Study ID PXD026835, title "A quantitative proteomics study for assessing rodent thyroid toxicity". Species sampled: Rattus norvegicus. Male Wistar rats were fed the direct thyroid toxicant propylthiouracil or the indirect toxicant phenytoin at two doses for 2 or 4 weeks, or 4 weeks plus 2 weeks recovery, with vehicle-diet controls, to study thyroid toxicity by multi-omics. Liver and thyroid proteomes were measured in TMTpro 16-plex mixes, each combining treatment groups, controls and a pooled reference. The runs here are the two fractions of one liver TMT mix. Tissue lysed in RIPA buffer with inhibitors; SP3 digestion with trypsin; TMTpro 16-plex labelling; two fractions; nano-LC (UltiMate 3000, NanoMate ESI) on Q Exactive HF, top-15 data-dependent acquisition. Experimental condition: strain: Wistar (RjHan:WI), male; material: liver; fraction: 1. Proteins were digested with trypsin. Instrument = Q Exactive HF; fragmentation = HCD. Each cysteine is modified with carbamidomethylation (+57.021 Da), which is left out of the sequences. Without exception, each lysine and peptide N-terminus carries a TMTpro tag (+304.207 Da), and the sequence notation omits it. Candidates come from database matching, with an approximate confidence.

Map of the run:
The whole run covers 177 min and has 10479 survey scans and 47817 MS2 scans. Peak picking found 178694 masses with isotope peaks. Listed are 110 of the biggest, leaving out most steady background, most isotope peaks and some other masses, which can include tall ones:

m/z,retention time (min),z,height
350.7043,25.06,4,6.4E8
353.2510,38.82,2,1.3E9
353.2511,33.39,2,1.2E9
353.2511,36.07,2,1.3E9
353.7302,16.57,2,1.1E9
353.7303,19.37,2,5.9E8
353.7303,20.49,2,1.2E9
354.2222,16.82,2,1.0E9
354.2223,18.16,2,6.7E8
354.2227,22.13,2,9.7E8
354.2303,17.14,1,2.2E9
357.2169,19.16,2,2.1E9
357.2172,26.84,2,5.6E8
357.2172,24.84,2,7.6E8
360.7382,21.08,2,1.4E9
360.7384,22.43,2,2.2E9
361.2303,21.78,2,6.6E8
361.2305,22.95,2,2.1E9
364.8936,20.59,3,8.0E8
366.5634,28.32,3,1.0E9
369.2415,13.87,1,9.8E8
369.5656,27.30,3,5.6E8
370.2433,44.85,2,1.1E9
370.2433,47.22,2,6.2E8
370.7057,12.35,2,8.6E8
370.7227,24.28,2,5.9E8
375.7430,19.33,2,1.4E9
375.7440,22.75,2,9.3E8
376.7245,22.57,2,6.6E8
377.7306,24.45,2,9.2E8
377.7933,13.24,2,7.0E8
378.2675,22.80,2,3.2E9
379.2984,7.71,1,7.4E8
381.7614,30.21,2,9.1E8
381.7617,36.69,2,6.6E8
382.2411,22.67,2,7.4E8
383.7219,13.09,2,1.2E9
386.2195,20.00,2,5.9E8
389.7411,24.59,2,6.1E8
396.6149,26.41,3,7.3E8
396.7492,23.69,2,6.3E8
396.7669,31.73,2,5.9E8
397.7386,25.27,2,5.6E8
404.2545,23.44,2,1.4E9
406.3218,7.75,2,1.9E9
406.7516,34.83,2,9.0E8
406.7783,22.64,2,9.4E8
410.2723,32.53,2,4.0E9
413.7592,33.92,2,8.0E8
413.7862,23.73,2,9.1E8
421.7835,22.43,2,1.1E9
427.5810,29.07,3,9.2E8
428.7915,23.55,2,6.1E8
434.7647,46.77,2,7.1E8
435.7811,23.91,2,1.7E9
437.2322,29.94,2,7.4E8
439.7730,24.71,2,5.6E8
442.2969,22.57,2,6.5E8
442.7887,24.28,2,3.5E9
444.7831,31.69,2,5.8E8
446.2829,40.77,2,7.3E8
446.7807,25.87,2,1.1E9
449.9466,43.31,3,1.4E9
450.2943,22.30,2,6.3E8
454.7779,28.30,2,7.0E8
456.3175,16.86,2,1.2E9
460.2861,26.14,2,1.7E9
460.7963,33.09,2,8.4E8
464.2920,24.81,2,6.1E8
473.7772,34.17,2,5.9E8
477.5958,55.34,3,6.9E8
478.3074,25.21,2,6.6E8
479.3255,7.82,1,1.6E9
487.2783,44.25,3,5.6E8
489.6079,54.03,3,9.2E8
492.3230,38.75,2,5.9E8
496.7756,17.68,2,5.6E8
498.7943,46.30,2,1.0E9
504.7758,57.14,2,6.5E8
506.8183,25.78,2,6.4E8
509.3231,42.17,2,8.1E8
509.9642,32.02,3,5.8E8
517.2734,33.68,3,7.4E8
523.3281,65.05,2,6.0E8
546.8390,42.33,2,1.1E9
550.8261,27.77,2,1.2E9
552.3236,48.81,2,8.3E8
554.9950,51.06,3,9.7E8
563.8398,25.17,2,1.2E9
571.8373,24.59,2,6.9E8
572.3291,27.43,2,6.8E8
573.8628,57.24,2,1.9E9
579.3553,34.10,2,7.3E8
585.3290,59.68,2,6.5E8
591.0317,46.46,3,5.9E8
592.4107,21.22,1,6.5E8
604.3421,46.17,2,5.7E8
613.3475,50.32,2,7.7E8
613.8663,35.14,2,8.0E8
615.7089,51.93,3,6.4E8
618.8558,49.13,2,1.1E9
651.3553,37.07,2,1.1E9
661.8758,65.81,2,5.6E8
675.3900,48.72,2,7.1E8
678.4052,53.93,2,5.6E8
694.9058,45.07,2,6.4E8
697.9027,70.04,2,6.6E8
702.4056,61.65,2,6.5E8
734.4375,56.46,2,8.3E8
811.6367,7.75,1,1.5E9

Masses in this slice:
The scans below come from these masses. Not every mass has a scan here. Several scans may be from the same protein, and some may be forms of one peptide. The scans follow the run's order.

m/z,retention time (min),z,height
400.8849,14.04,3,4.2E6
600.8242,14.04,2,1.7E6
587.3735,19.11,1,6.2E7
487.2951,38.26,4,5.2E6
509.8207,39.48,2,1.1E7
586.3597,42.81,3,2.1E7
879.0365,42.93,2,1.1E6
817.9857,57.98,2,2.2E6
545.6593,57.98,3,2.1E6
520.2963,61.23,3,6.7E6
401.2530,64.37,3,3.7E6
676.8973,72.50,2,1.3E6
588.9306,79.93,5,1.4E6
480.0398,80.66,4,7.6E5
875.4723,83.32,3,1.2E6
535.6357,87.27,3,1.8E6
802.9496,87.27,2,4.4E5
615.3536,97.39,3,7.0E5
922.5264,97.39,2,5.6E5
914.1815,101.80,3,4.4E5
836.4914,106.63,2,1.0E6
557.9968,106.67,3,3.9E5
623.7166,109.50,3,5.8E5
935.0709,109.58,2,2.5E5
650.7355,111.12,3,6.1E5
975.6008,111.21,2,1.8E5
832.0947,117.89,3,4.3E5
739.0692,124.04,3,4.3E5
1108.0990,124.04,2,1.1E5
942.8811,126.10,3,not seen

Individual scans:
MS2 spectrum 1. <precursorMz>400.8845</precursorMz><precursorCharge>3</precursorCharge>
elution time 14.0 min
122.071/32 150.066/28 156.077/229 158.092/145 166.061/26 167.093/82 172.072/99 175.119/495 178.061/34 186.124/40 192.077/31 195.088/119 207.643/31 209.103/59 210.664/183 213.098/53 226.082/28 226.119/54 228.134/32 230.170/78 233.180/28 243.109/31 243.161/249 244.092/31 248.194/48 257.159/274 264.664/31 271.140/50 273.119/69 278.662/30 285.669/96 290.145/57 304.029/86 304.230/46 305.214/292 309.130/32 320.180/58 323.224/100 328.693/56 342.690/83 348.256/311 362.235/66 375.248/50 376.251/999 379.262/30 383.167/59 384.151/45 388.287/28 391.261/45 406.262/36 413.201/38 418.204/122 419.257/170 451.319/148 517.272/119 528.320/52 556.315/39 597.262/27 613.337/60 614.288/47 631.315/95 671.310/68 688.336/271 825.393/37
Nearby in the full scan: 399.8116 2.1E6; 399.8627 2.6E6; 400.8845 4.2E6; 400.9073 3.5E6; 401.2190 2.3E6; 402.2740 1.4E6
First choice: AHGNVQDR
Confidence in the match: 99%
Protein: DNA damage-binding protein 1 (Ddb1, Q9ESW0)
Fragment matches: 158.09 (y1-NH3); 167.09 (internal HG-CO); 172.07 (internal GN); 175.12 (y1); 195.09 (internal HG); 228.13 (internal VQ); 244.09 (internal QD); 257.16 (b2++); 271.14 (internal GNV); 273.12 (y2-NH3); 285.67 (b3++); 290.15 (y2); 305.21 (whole tag); 309.13 (internal HGN); 342.69 (b4++); 348.26 (a1); 376.25 (b1); 413.20 (y7++); 418.20 (y3); 517.27 (y4); 614.29 (y5-NH3); 631.32 (y5); 671.31 (y6-NH3); 688.34 (y6); 825.39 (y7)

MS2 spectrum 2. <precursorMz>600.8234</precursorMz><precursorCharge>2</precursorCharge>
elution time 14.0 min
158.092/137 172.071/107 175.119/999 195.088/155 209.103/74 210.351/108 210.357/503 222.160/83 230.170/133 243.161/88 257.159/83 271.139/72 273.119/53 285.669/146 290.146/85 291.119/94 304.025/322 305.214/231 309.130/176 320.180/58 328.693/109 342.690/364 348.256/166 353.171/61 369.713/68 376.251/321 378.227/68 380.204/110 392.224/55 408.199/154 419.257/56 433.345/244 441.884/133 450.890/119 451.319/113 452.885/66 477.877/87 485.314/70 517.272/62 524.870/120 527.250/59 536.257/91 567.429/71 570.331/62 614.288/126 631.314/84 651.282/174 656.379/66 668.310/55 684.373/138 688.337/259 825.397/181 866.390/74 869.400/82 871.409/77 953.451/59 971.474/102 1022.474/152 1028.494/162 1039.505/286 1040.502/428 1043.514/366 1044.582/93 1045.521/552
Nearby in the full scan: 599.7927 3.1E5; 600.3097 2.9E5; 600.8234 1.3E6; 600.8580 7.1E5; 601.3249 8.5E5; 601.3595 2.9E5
Same neutral mass as scan 1, in a different charge state and at about the same time. The peaks in common include that scan's b1, b4++, y1, y2, y4, y5, y6 and y7.
First choice: AHGNVQDR
Confidence in the match: 99%
Protein: DNA damage-binding protein 1 (Ddb1, Q9ESW0)
Fragment matches: 158.09 (y1-NH3); 175.12 (y1); 271.14 (internal GNV); 273.12 (y2-NH3); 290.15 (y2); 305.21 (whole tag); 309.13 (internal HGN); 342.69 (b4++); 348.26 (a1); 376.25 (b1); 392.22 (b5++); 408.20 (internal HGNV); 485.31 (a2); 517.27 (y4); 570.33 (b3); 614.29 (y5-NH3); 631.31 (y5); 656.38 (a4); 684.37 (b4); 688.34 (y6); 825.40 (y7)

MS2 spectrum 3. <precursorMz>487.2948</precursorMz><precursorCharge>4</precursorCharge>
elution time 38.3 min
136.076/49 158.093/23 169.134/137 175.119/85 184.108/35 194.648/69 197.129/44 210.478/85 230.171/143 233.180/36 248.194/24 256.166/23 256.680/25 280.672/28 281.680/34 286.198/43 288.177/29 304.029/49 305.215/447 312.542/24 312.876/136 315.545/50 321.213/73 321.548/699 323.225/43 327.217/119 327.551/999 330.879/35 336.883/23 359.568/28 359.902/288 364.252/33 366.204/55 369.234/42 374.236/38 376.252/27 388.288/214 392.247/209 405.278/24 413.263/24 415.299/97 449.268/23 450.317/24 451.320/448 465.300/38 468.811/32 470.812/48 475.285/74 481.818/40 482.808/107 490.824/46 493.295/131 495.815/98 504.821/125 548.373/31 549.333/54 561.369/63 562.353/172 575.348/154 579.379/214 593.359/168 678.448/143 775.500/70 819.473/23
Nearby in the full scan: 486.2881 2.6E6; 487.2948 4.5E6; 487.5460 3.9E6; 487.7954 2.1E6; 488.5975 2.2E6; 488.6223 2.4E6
First choice: no reliable match

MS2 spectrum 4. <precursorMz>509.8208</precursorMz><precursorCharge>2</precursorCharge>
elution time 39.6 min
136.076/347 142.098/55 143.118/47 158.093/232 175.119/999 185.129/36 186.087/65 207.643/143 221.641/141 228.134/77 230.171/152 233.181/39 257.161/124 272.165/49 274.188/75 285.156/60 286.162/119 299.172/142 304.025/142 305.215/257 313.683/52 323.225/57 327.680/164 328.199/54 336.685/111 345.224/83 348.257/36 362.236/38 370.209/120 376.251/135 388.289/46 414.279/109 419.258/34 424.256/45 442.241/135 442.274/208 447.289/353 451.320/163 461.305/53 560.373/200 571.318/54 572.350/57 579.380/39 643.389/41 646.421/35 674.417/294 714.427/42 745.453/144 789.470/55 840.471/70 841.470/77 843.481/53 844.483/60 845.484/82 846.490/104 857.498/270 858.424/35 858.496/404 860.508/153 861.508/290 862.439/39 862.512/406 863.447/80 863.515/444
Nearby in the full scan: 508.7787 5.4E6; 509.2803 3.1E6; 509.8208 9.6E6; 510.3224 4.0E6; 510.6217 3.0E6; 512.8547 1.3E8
First choice: AALNAVR
Confidence in the match: 99%
Protein: Na(+)/H(+) exchange regulatory cofactor NHE-RF1 (Nherf1, Q9JJ19)
Fragment matches: 158.09 (y1-NH3); 175.12 (y1); 257.16 (y2-NH3); 274.19 (y2); 285.16 (internal NAV); 299.17 (internal ALN); 305.22 (whole tag); 313.68 (y6-NH3++); 328.20 (y3-NH3); 345.22 (y3); 348.26 (a1); 370.21 (internal ALNA); 376.25 (b1); 442.24 (y4-NH3); 447.29 (b2); 560.37 (b3); 572.35 (y5); 643.39 (y6); 646.42 (a4); 674.42 (b4); 745.45 (b5)

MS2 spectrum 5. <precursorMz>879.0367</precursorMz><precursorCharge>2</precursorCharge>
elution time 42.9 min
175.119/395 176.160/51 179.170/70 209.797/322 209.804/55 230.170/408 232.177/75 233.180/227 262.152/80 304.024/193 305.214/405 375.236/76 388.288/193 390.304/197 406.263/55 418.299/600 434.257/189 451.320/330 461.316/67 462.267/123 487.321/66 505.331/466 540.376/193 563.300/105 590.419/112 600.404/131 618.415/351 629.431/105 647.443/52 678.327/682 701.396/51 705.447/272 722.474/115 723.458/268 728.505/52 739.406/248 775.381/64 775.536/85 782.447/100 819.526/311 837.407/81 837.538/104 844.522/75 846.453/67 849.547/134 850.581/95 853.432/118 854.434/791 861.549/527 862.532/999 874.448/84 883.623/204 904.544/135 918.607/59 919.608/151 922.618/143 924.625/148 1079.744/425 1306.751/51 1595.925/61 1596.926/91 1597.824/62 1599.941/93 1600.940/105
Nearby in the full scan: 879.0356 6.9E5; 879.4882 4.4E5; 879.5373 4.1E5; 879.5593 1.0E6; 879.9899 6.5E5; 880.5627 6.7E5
First choice: EEDPVKK
Confidence in the match: 99%
Protein: Heterogeneous nuclear ribonucleoprotein A/B (pRM10, Q9Z0U8)
Fragment matches: 305.21 (whole tag); 406.26 (a1); 434.26 (b1); 451.32 (y1); 540.38 (y4++); 563.30 (b2); 678.33 (b3); 775.38 (b4); 846.45 (a5); 874.45 (b5); 883.62 (y2); 1079.74 (y4); 1306.75 (b6)

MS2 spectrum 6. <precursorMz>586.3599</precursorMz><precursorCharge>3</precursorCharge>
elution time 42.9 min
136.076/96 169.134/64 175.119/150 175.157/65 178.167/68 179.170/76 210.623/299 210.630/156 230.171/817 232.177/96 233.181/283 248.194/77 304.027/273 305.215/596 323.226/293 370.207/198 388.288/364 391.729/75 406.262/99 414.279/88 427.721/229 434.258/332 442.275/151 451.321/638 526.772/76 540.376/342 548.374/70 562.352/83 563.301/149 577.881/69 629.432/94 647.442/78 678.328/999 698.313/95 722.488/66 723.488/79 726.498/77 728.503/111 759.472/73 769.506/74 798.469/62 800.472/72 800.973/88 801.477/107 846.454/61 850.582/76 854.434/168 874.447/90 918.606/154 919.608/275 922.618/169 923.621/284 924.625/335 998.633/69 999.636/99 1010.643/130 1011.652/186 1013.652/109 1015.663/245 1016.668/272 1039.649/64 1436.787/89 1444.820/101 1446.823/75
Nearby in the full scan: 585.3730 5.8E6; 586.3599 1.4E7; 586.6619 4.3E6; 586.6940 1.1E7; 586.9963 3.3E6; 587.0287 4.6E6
Same neutral mass as scan 5, in a different charge state and at about the same time. Shared peaks include that scan's b1, b2, b3, b5, y1 and y4++.
First choice: EEDPVKK
Confidence in the match: 95%
Protein: Heterogeneous nuclear ribonucleoprotein A/B (pRM10, Q9Z0U8)
Fragment matches: 305.22 (whole tag); 406.26 (a1); 434.26 (b1); 451.32 (y1); 540.38 (y4++); 563.30 (b2); 629.43 (internal PVK); 678.33 (b3); 846.45 (a5); 874.45 (b5)

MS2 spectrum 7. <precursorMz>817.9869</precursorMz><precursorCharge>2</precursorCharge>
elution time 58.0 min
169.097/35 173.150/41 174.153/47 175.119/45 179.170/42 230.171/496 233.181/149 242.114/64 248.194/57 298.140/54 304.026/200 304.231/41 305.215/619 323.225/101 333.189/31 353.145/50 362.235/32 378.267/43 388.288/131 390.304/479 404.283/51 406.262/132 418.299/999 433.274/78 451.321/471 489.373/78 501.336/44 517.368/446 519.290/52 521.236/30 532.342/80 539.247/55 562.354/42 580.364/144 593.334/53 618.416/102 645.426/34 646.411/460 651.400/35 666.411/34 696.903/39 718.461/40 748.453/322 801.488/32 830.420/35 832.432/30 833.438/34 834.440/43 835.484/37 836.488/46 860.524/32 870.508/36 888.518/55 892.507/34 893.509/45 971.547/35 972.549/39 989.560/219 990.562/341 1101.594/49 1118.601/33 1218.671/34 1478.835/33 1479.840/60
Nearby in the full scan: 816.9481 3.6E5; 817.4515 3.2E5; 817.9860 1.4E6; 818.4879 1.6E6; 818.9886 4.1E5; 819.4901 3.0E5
First choice: LVEPGSPAEK
Confidence in the match: 99%
Protein: Na(+)/H(+) exchange regulatory cofactor NHE-RF1 (Nherf1, Q9JJ19)
Fragment matches: 169.10 (internal PA); 242.11 (internal PGS); 298.14 (internal PAE); 305.22 (whole tag); 390.30 (a1); 418.30 (b1); 451.32 (y1); 489.37 (a2); 517.37 (b2); 539.25 (internal PGSPAE); 562.35 (y2-H2O); 580.36 (y2); 618.42 (a3); 646.41 (b3); 651.40 (y3); 748.45 (y4); 835.48 (y5); 892.51 (y6); 971.55 (y7-H2O); 972.55 (y7-H2O isotope); 989.56 (y7); 1118.60 (y8)

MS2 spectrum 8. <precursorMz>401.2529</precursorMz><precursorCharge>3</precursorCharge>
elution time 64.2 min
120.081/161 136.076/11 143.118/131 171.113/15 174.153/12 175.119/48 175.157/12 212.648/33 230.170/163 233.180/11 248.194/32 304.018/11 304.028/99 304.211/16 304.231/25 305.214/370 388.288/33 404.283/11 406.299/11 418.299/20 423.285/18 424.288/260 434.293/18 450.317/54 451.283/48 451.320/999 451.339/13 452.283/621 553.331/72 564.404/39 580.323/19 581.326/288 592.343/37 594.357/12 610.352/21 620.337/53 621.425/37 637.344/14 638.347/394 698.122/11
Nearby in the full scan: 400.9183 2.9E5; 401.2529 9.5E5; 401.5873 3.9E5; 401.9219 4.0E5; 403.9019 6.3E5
First choice: unassigned

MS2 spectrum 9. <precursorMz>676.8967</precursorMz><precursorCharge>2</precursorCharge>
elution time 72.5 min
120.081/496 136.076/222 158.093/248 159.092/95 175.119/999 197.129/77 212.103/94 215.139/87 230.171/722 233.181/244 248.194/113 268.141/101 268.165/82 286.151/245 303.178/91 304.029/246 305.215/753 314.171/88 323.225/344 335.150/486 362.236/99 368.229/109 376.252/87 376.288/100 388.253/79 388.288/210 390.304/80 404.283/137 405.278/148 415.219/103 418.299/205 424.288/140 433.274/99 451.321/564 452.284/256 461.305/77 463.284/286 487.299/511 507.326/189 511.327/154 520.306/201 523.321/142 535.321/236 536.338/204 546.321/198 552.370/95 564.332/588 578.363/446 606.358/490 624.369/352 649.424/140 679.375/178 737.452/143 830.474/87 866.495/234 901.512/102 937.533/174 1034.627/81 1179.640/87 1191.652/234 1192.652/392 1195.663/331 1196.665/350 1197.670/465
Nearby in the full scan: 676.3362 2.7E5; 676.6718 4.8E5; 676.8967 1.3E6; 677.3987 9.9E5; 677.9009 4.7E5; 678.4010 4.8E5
First choice: FATIEAIQR
Confidence in the match: 99%
Protein: Protein transport protein Sec16B (Sec16b, Q75N33)
Fragment matches: 120.08 (immonium F); 158.09 (y1-NH3); 175.12 (y1); 286.15 (y2-NH3); 303.18 (y2); 305.22 (whole tag); 314.17 (internal IEA); 415.22 (internal ATIE); 424.29 (a1); 452.28 (b1); 487.30 (y4); 523.32 (b2); 606.36 (b3-H2O); 624.37 (b3); 737.45 (b4); 830.47 (y7); 866.50 (b5); 901.51 (y8); 937.53 (b6)

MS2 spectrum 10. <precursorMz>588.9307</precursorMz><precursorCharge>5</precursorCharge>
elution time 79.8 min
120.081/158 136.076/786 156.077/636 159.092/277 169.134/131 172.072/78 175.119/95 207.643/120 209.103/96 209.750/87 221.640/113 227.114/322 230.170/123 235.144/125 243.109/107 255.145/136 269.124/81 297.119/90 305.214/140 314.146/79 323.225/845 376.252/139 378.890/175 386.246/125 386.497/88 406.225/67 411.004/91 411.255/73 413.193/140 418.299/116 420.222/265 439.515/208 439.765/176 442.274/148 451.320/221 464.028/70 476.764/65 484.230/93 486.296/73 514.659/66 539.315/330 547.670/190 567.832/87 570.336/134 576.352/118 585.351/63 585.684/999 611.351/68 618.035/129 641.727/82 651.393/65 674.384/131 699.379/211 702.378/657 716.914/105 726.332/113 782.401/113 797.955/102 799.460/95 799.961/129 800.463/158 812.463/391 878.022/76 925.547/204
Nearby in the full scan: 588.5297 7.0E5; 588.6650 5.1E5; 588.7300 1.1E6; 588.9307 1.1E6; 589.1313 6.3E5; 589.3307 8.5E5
First choice: unassigned
A peptide near this m/z would explain some peaks: AYYHLLEQVAPR, 3+, precursor 588.67. Ions: 175.12 (y1); 442.27 (y4); 539.32 (b2); 570.34 (y5); 699.38 (y6); 702.38 (b3); 812.46 (y7); 925.55 (y8)

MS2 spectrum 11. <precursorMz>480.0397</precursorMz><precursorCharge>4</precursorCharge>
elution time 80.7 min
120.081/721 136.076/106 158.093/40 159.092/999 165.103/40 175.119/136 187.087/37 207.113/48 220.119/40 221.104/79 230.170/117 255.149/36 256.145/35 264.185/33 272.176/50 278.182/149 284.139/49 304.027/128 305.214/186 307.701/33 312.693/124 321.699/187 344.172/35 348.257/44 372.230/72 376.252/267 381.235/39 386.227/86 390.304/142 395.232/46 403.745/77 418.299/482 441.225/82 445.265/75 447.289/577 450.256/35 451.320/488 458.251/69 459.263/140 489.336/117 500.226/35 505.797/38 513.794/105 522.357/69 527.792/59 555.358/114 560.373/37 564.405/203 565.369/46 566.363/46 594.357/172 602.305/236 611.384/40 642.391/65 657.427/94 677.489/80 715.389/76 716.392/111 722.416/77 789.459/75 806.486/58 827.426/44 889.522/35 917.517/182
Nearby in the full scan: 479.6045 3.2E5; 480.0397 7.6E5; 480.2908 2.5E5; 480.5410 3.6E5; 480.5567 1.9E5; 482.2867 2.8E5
First choice: LHSFQHWLIK
Confidence in the match: 99%
Protein: ATP synthase F(0) complex subunit a (Mt-atp6, P05504)
Fragment matches: 120.08 (immonium F); 159.09 (immonium W); 278.18 (b2++); 305.21 (whole tag); 312.69 (b3-H2O++); 321.70 (b3++); 386.23 (b4-H2O++); 390.30 (a1); 395.23 (b4++); 418.30 (b1); 450.26 (b5-H2O++); 451.32 (y1); 459.26 (b5++); 500.23 (internal HSFQ); 527.79 (b6++); 555.36 (b2); 564.41 (y2); 642.39 (b3); 677.49 (y3); 789.46 (b4); 889.52 (a5); 917.52 (b5)
Probable co-eluting peptide: AAFQLGSPWR, 3+, precursor 479.60. Ions: 175.12 (y1); 447.29 (b2); 458.25 (y3); 594.36 (b3); 602.31 (y5); 715.39 (y6); 722.42 (b4)

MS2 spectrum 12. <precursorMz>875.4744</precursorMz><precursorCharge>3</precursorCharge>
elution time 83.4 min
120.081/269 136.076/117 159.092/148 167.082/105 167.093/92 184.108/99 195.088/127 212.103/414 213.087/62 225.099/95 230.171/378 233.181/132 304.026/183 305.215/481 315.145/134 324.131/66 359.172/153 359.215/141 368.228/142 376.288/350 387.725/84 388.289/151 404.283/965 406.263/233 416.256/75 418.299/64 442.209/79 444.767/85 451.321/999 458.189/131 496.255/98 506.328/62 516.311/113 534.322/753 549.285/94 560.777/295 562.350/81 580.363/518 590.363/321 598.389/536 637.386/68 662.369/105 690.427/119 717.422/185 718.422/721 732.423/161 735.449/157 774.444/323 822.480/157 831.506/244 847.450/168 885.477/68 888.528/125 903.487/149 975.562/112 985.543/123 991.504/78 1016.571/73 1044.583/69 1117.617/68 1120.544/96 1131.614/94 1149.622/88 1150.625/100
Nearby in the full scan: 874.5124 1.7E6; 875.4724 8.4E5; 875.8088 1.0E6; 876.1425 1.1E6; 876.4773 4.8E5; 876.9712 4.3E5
First choice: VWQLGSSSPNFTLEGHEK
Confidence in the match: 99%
Protein: Coatomer subunit beta' (Copb2, O35142)
Fragment matches: 120.08 (immonium F); 159.09 (immonium W); 167.09 (internal GH-CO); 184.11 (internal PN-CO); 195.09 (internal GH); 212.10 (internal PN); 305.22 (whole tag); 315.15 (internal WQ); 324.13 (internal EGH); 359.17 (internal PNF); 359.22 (y3++); 376.29 (a1); 387.73 (y4++); 404.28 (b1); 451.32 (y1); 562.35 (y2-H2O); 580.36 (y2); 590.36 (b2); 690.43 (a3); 717.42 (y3); 718.42 (b3); 774.44 (y4); 831.51 (b4); 885.48 (y5-H2O); 888.53 (b5); 903.49 (y5); 975.56 (b6); 1016.57 (y6); 1044.58 (b7-H2O); 1117.62 (y7); 1131.61 (b8-H2O); 1149.62 (b8); 1150.63 (b8 isotope)

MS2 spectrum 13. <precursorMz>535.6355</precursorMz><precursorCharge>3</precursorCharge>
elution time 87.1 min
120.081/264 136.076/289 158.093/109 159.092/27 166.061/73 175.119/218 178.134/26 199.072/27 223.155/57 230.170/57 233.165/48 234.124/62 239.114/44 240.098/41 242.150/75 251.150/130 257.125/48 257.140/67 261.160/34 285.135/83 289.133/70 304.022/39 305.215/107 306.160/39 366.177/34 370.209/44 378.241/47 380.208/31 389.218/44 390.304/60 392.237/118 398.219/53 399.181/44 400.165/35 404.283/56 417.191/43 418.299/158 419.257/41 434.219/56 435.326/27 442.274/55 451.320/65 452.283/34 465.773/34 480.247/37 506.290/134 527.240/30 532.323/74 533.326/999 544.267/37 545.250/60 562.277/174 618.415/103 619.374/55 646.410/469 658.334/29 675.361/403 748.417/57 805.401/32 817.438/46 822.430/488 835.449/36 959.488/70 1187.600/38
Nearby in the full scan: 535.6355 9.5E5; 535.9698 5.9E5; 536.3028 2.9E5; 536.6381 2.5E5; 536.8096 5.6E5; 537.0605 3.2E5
First choice: IDLHFLQQMR
Confidence in the match: 99%
Protein: Deaminated glutathione amidase (Nit1, Q7TQ94)
Fragment matches: 120.08 (immonium F); 158.09 (y1-NH3); 175.12 (y1); 223.16 (internal LH-CO); 233.17 (internal FL-CO); 242.15 (internal LQ); 251.15 (internal LH); 257.13 (internal QQ); 257.14 (internal HF-CO); 261.16 (internal FL); 285.14 (internal HF); 289.13 (y2-NH3); 305.22 (whole tag); 306.16 (y2); 366.18 (internal DLH); 370.21 (internal LQQ); 389.22 (internal FLQ); 390.30 (a1); 392.24 (b4++); 398.22 (internal LHF); 417.19 (y3-NH3); 418.30 (b1); 434.22 (y3); 465.77 (b5++); 480.25 (y7++); 533.33 (b2); 544.27 (y4-H2O); 545.25 (y4-NH3); 562.28 (y4); 618.42 (a3); 646.41 (b3); 658.33 (y5-NH3); 675.36 (y5); 805.40 (y6-NH3); 822.43 (y6); 959.49 (y7); 1187.60 (y9)

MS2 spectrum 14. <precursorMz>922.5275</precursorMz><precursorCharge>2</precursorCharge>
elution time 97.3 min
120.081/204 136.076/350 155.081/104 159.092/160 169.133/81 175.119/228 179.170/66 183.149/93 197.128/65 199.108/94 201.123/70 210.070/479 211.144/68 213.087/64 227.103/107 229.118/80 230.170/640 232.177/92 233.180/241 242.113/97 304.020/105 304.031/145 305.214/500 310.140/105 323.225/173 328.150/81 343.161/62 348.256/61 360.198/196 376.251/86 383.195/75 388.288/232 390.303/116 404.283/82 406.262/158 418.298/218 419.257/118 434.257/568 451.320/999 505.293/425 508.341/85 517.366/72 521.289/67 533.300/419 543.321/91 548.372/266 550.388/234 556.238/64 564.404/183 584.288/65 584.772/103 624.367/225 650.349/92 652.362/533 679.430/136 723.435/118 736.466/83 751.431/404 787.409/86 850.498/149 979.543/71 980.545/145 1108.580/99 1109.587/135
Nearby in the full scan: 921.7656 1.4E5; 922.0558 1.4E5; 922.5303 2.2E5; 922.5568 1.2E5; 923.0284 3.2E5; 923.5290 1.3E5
First choice: EAFVVEEWVK
Confidence in the match: 99%
Protein: Coatomer subunit beta' (Copb2, O35142)
Fragment matches: 120.08 (immonium F); 159.09 (immonium W); 305.21 (whole tag); 406.26 (a1); 434.26 (b1); 451.32 (y1); 505.29 (b2); 550.39 (y2); 624.37 (a3); 652.36 (b3); 723.44 (a4); 736.47 (y3); 751.43 (b4); 850.50 (b5); 979.54 (b6); 1108.58 (b7); 1109.59 (b7 isotope)

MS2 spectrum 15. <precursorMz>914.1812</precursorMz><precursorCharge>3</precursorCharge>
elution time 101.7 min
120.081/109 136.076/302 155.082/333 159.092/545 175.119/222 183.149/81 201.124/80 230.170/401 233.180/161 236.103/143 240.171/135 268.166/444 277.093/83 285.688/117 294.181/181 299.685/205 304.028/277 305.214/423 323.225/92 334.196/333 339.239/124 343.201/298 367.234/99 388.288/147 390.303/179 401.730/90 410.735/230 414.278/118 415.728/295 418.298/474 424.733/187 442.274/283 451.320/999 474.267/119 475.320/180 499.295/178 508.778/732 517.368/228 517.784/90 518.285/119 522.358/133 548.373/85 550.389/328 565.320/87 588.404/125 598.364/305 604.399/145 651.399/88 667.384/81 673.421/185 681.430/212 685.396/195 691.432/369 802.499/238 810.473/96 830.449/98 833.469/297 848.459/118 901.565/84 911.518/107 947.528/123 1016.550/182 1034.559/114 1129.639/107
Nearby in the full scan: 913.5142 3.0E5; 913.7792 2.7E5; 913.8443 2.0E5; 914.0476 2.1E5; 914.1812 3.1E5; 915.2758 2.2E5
First choice: HGVSYVSLWPGLVQTEMVK with an M+2 precursor
Confidence in the match: 99%
Protein: Dehydrogenase/reductase SDR family member 1 (Dhrs1, F7F1T8)
Fragment matches: 136.08 (immonium Y); 155.08 (internal PG); 159.09 (immonium W); 201.12 (internal SL); 268.17 (internal PGL); 299.69 (b3++); 305.21 (whole tag); 334.20 (b4-H2O++); 343.20 (b4++); 367.23 (internal PGLV); 414.28 (a1); 415.73 (b5-H2O++); 424.73 (b5++); 442.27 (b1); 451.32 (y1); 474.27 (b6++); 499.30 (b2); 508.78 (b7-H2O++); 517.78 (b7++); 518.29 (b7++ isotope); 550.39 (y2); 565.32 (b8-H2O++); 598.36 (b3); 667.38 (b4-H2O); 681.43 (y3); 685.40 (b4); 810.47 (y4); 830.45 (b5-H2O); 848.46 (b5); 911.52 (y5); 947.53 (b6); 1016.55 (b7-H2O); 1034.56 (b7); 1129.64 (b8-H2O)

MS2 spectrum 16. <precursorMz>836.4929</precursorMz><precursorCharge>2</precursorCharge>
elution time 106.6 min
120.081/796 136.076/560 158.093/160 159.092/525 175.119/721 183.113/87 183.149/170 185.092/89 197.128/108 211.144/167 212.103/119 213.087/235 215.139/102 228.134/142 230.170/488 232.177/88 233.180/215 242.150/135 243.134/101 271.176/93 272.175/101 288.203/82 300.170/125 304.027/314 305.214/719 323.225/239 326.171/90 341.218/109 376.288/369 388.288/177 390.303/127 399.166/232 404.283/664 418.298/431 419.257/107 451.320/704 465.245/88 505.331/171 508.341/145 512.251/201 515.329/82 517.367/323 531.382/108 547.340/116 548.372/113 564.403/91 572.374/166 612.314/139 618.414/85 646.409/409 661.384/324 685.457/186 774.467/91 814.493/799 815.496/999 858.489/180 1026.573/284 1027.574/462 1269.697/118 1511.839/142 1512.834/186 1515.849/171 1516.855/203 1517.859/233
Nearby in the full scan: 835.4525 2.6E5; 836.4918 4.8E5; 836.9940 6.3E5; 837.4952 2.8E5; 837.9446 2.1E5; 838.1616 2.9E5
First choice: VLEPDWLVQLR
Confidence in the match: 99%
Protein: Protein transport protein Sec16B (Sec16b, Q75N33)
Fragment matches: 158.09 (y1-NH3); 159.09 (immonium W); 175.12 (y1); 271.18 (y2-NH3); 288.20 (y2); 305.21 (whole tag); 341.22 (internal LVQ); 376.29 (a1); 399.17 (internal PDW); 404.28 (b1); 512.25 (internal PDWL); 515.33 (y4); 517.37 (b2); 618.41 (a3); 646.41 (b3); 814.49 (y6); 858.49 (b5); 1026.57 (y8)

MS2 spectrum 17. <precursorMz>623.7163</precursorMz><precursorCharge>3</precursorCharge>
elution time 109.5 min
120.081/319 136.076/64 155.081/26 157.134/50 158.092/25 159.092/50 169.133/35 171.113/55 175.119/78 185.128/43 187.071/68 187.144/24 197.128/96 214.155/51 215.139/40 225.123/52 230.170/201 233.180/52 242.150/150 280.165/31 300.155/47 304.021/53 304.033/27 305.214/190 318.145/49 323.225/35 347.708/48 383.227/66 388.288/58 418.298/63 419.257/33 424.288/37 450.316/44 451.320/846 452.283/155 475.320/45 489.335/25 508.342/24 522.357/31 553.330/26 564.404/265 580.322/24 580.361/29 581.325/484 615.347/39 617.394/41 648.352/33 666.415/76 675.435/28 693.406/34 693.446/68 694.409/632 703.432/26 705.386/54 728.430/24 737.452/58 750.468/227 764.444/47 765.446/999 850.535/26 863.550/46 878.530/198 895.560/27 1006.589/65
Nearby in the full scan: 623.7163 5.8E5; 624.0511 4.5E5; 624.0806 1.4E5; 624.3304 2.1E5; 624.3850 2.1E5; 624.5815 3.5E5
First choice: FELALQLGELK
Confidence in the match: 99%
Protein: Coatomer subunit beta' (Copb2, O35142)
Fragment matches: 120.08 (immonium F); 157.13 (internal LA-CO); 171.11 (internal LG); 185.13 (internal LA); 187.07 (internal GE); 214.16 (internal LQ-CO); 242.15 (internal LQ); 300.16 (internal LGE); 305.21 (whole tag); 424.29 (a1); 451.32 (y1); 452.28 (b1); 553.33 (a2); 564.40 (y2); 581.33 (b2); 666.42 (a3); 675.44 (y3-H2O); 693.45 (y3); 694.41 (b3); 737.45 (a4); 750.47 (y4); 765.45 (b4); 850.54 (a5); 863.55 (y5); 878.53 (b5); 1006.59 (b6)

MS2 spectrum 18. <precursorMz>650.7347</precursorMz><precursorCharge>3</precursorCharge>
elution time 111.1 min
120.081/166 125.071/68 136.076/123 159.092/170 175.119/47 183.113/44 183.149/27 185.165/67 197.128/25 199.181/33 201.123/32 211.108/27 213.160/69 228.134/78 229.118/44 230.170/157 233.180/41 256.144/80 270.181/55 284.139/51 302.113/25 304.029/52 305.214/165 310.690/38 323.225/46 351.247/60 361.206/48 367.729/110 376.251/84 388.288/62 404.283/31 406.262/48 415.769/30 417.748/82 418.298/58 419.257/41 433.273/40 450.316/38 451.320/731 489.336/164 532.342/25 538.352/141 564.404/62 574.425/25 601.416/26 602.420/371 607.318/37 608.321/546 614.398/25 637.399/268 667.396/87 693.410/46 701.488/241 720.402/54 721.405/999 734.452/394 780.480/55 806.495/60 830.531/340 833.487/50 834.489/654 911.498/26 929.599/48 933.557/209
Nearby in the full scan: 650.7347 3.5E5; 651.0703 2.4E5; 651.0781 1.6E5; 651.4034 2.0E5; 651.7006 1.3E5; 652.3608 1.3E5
First choice: TSDLIVLGLPWK
Confidence in the match: 99%
Protein: TAR DNA-binding protein 43 (Tardbp, A0A8I6GLU8)
Fragment matches: 159.09 (immonium W); 185.17 (internal IV-CO); 201.12 (internal DL-CO); 213.16 (internal IV); 229.12 (internal DL); 256.14 (internal PW-CO); 270.18 (internal VLG); 284.14 (internal PW); 305.21 (whole tag); 310.69 (y2-NH3++); 367.73 (y3++); 406.26 (b1); 451.32 (y1); 608.32 (b3); 637.40 (y2); 693.41 (a4); 721.41 (b4); 734.45 (y3); 806.50 (a5); 834.49 (b5); 933.56 (b6)

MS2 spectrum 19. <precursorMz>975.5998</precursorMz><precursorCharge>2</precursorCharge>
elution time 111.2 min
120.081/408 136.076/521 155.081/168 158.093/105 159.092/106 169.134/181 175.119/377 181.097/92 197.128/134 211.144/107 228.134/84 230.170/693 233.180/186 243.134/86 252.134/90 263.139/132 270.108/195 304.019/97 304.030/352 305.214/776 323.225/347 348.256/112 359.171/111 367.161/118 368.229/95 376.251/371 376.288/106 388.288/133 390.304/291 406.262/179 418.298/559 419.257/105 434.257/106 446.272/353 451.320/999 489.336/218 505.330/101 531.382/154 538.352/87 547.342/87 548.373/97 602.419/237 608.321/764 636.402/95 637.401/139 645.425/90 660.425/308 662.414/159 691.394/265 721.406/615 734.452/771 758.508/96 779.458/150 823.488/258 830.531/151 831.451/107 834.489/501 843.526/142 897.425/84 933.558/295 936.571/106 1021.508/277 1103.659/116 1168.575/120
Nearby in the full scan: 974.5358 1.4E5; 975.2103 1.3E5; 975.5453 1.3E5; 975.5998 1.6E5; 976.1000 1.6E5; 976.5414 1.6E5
The same neutral mass as scan 18, in a different charge state and at about the same time. Recurring here: that scan's b1, b3, b4, b5, b6, y1, y2 and y3.
First choice: TSDLIVLGLPWK
Confidence in the match: 99%
Protein: TAR DNA-binding protein 43 (Tardbp, A0A8I6GLU8)
Fragment matches: 159.09 (immonium W); 305.21 (whole tag); 406.26 (b1); 451.32 (y1); 608.32 (b3); 637.40 (y2); 721.41 (b4); 734.45 (y3); 834.49 (b5); 933.56 (b6); 1103.66 (b8)

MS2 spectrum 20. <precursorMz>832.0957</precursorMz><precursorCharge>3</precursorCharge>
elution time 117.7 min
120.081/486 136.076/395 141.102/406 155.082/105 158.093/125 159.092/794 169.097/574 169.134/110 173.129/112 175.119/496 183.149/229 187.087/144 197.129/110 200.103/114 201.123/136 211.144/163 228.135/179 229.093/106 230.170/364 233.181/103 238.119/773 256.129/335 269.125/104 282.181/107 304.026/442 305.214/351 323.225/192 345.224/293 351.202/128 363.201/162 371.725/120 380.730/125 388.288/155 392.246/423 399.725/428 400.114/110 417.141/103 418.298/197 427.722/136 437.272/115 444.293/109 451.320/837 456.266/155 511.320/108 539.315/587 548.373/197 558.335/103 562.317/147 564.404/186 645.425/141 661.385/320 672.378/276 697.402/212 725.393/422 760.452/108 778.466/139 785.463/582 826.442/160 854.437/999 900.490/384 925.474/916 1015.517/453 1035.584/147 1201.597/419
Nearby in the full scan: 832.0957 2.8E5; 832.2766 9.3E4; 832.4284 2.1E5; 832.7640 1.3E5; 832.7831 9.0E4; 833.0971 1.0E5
First choice: SFWEAPASLWDDINNVGLR
Confidence in the match: 99%
Protein: Dehydrogenase/reductase SDR family member 1 (Dhrs1, F7F1T8)
Fragment matches: 120.08 (immonium F); 141.10 (internal AP-CO); 158.09 (y1-NH3); 159.09 (immonium W); 169.10 (internal AP); 173.13 (internal SL-CO); 175.12 (y1); 201.12 (internal SL); 228.14 (internal IN); 229.09 (internal NN); 238.12 (internal PAS-H2O); 256.13 (internal PAS); 305.21 (whole tag); 345.22 (y3); 392.25 (b1); 417.14 (internal WDD); 444.29 (y4); 511.32 (a2); 539.32 (b2); 558.34 (y5); 672.38 (y6); 697.40 (a3); 725.39 (b3); 785.46 (y7); 826.44 (a4); 854.44 (b4); 900.49 (y8); 925.47 (b5); 1015.52 (y9); 1201.60 (y10)

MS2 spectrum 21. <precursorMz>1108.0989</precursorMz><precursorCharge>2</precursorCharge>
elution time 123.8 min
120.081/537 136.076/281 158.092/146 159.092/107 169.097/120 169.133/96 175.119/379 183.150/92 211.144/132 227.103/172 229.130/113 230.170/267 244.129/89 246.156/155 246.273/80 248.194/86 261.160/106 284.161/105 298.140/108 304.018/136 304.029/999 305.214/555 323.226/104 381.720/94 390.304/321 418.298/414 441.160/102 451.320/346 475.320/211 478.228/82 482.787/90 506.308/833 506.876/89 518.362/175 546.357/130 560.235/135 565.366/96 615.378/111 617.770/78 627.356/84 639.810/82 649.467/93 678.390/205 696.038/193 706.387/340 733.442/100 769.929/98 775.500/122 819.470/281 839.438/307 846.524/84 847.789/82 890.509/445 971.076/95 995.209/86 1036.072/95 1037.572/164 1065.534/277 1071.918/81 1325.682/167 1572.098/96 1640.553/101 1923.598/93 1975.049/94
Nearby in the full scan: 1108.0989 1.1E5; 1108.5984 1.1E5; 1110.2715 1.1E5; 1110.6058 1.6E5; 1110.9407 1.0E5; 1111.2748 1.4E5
First choice: LGACLAFLPEAFDFIAR
Confidence in the match: 99%
Protein: Deaminated glutathione amidase (Nit1, Q7TQ94)
Fragment matches: 120.08 (immonium F); 158.09 (y1-NH3); 175.12 (y1); 183.15 (internal LP-CO); 211.14 (internal LP); 227.10 (internal PE); 229.13 (y2-NH3); 246.16 (y2); 261.16 (internal FL); 298.14 (internal PEA); 305.21 (whole tag); 390.30 (a1); 418.30 (b1); 475.32 (b2); 506.31 (y4); 518.36 (a3); 546.36 (b3); 560.24 (internal PEAFD); 678.39 (a4); 706.39 (b4); 819.47 (b5); 839.44 (y7); 890.51 (b6); 1037.57 (b7); 1065.53 (y9); 1325.68 (y11)

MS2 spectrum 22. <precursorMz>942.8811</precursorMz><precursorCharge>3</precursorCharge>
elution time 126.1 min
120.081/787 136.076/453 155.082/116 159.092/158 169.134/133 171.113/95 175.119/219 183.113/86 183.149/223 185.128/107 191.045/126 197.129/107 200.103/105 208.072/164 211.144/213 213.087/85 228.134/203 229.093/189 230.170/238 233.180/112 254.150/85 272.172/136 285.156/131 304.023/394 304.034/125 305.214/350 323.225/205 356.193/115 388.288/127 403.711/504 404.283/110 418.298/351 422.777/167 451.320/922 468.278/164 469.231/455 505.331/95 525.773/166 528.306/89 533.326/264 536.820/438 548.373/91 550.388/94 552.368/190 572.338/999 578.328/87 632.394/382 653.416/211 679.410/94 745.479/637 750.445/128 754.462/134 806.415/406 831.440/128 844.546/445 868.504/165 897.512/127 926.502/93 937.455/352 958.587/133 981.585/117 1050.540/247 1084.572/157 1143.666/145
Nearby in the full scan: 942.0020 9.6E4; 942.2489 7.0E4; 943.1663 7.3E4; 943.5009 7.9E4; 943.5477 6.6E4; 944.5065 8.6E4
First choice: LDVLVNNAYAGVQAILNTTTK
Confidence in the match: 99%
Protein: Dehydrogenase/reductase SDR family member 1 (Dhrs1, F7F1T8)
Fragment matches: 136.08 (immonium Y); 228.13 (internal AGV); 285.16 (internal GVQ); 305.21 (whole tag); 356.19 (internal AGVQ); 418.30 (b1); 451.32 (y1); 505.33 (a2); 533.33 (b2); 552.37 (y2); 632.39 (b3); 653.42 (y3); 745.48 (b4); 754.46 (y4); 844.55 (b5); 868.50 (y5); 926.50 (y15-NH3++); 958.59 (b6); 981.59 (y6); 1143.67 (b8)

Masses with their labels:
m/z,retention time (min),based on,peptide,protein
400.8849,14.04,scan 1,AHGNVQDR,Ddb1
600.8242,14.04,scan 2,AHGNVQDR,Ddb1
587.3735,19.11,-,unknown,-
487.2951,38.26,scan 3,unknown,-
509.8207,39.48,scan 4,AALNAVR,Nherf1
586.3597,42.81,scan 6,EEDPVKK,pRM10
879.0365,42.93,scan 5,EEDPVKK,pRM10
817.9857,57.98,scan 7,LVEPGSPAEK,Nherf1
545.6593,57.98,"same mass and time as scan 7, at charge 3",LVEPGSPAEK,Nherf1
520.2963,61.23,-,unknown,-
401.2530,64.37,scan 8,unknown,-
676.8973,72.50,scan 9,FATIEAIQR,Sec16b
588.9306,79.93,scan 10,unknown,-
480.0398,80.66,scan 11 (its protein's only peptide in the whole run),LHSFQHWLIK,Mt-atp6 (rests on one peptide)
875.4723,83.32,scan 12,VWQLGSSSPNFTLEGHEK,Copb2
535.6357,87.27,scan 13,IDLHFLQQMR,Nit1
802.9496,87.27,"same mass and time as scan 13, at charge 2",IDLHFLQQMR,Nit1
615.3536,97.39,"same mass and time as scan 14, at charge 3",EAFVVEEWVK,Copb2
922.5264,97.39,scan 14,EAFVVEEWVK,Copb2
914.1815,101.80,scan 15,HGVSYVSLWPGLVQTEMVK with an M+2 precursor,Dhrs1
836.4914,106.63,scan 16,VLEPDWLVQLR,Sec16b
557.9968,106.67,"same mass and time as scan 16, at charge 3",VLEPDWLVQLR,Sec16b
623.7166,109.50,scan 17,FELALQLGELK,Copb2
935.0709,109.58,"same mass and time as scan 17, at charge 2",FELALQLGELK,Copb2
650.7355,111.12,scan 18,TSDLIVLGLPWK,Tardbp
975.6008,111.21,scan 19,TSDLIVLGLPWK,Tardbp
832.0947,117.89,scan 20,SFWEAPASLWDDINNVGLR,Dhrs1
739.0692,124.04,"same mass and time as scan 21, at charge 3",LGACLAFLPEAFDFIAR,Nit1
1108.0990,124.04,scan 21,LGACLAFLPEAFDFIAR,Nit1
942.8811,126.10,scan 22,LDVLVNNAYAGVQAILNTTTK,Dhrs1

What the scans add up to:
- Scans 4 and 7: 2 peptides of Na(+)/H(+) exchange regulatory cofactor NHE-RF1 (Nherf1, Q9JJ19). These scans cover residues 41-50 and 81-87 of its 356 residues.
- Scans 9 and 16: 2 peptides of Protein transport protein Sec16B (Sec16b, Q75N33). These scans cover residues 590-598 and 687-697 of its 1057 residues.
- Scans 12, 14 and 17: 3 peptides of Coatomer subunit beta' (Copb2, O35142). These scans cover residues 169-186, 645-655 and 803-812 of its 905 residues.
- Scans 13 and 21: 2 peptides of Deaminated glutathione amidase (Nit1, Q7TQ94). These scans cover residues 78-94 and 297-306 of its 327 residues.
- Scans 15, 20 and 22: 3 peptides of Dehydrogenase/reductase SDR family member 1 (Dhrs1, F7F1T8). These scans cover residues 86-125 and 184-202 of its 313 residues.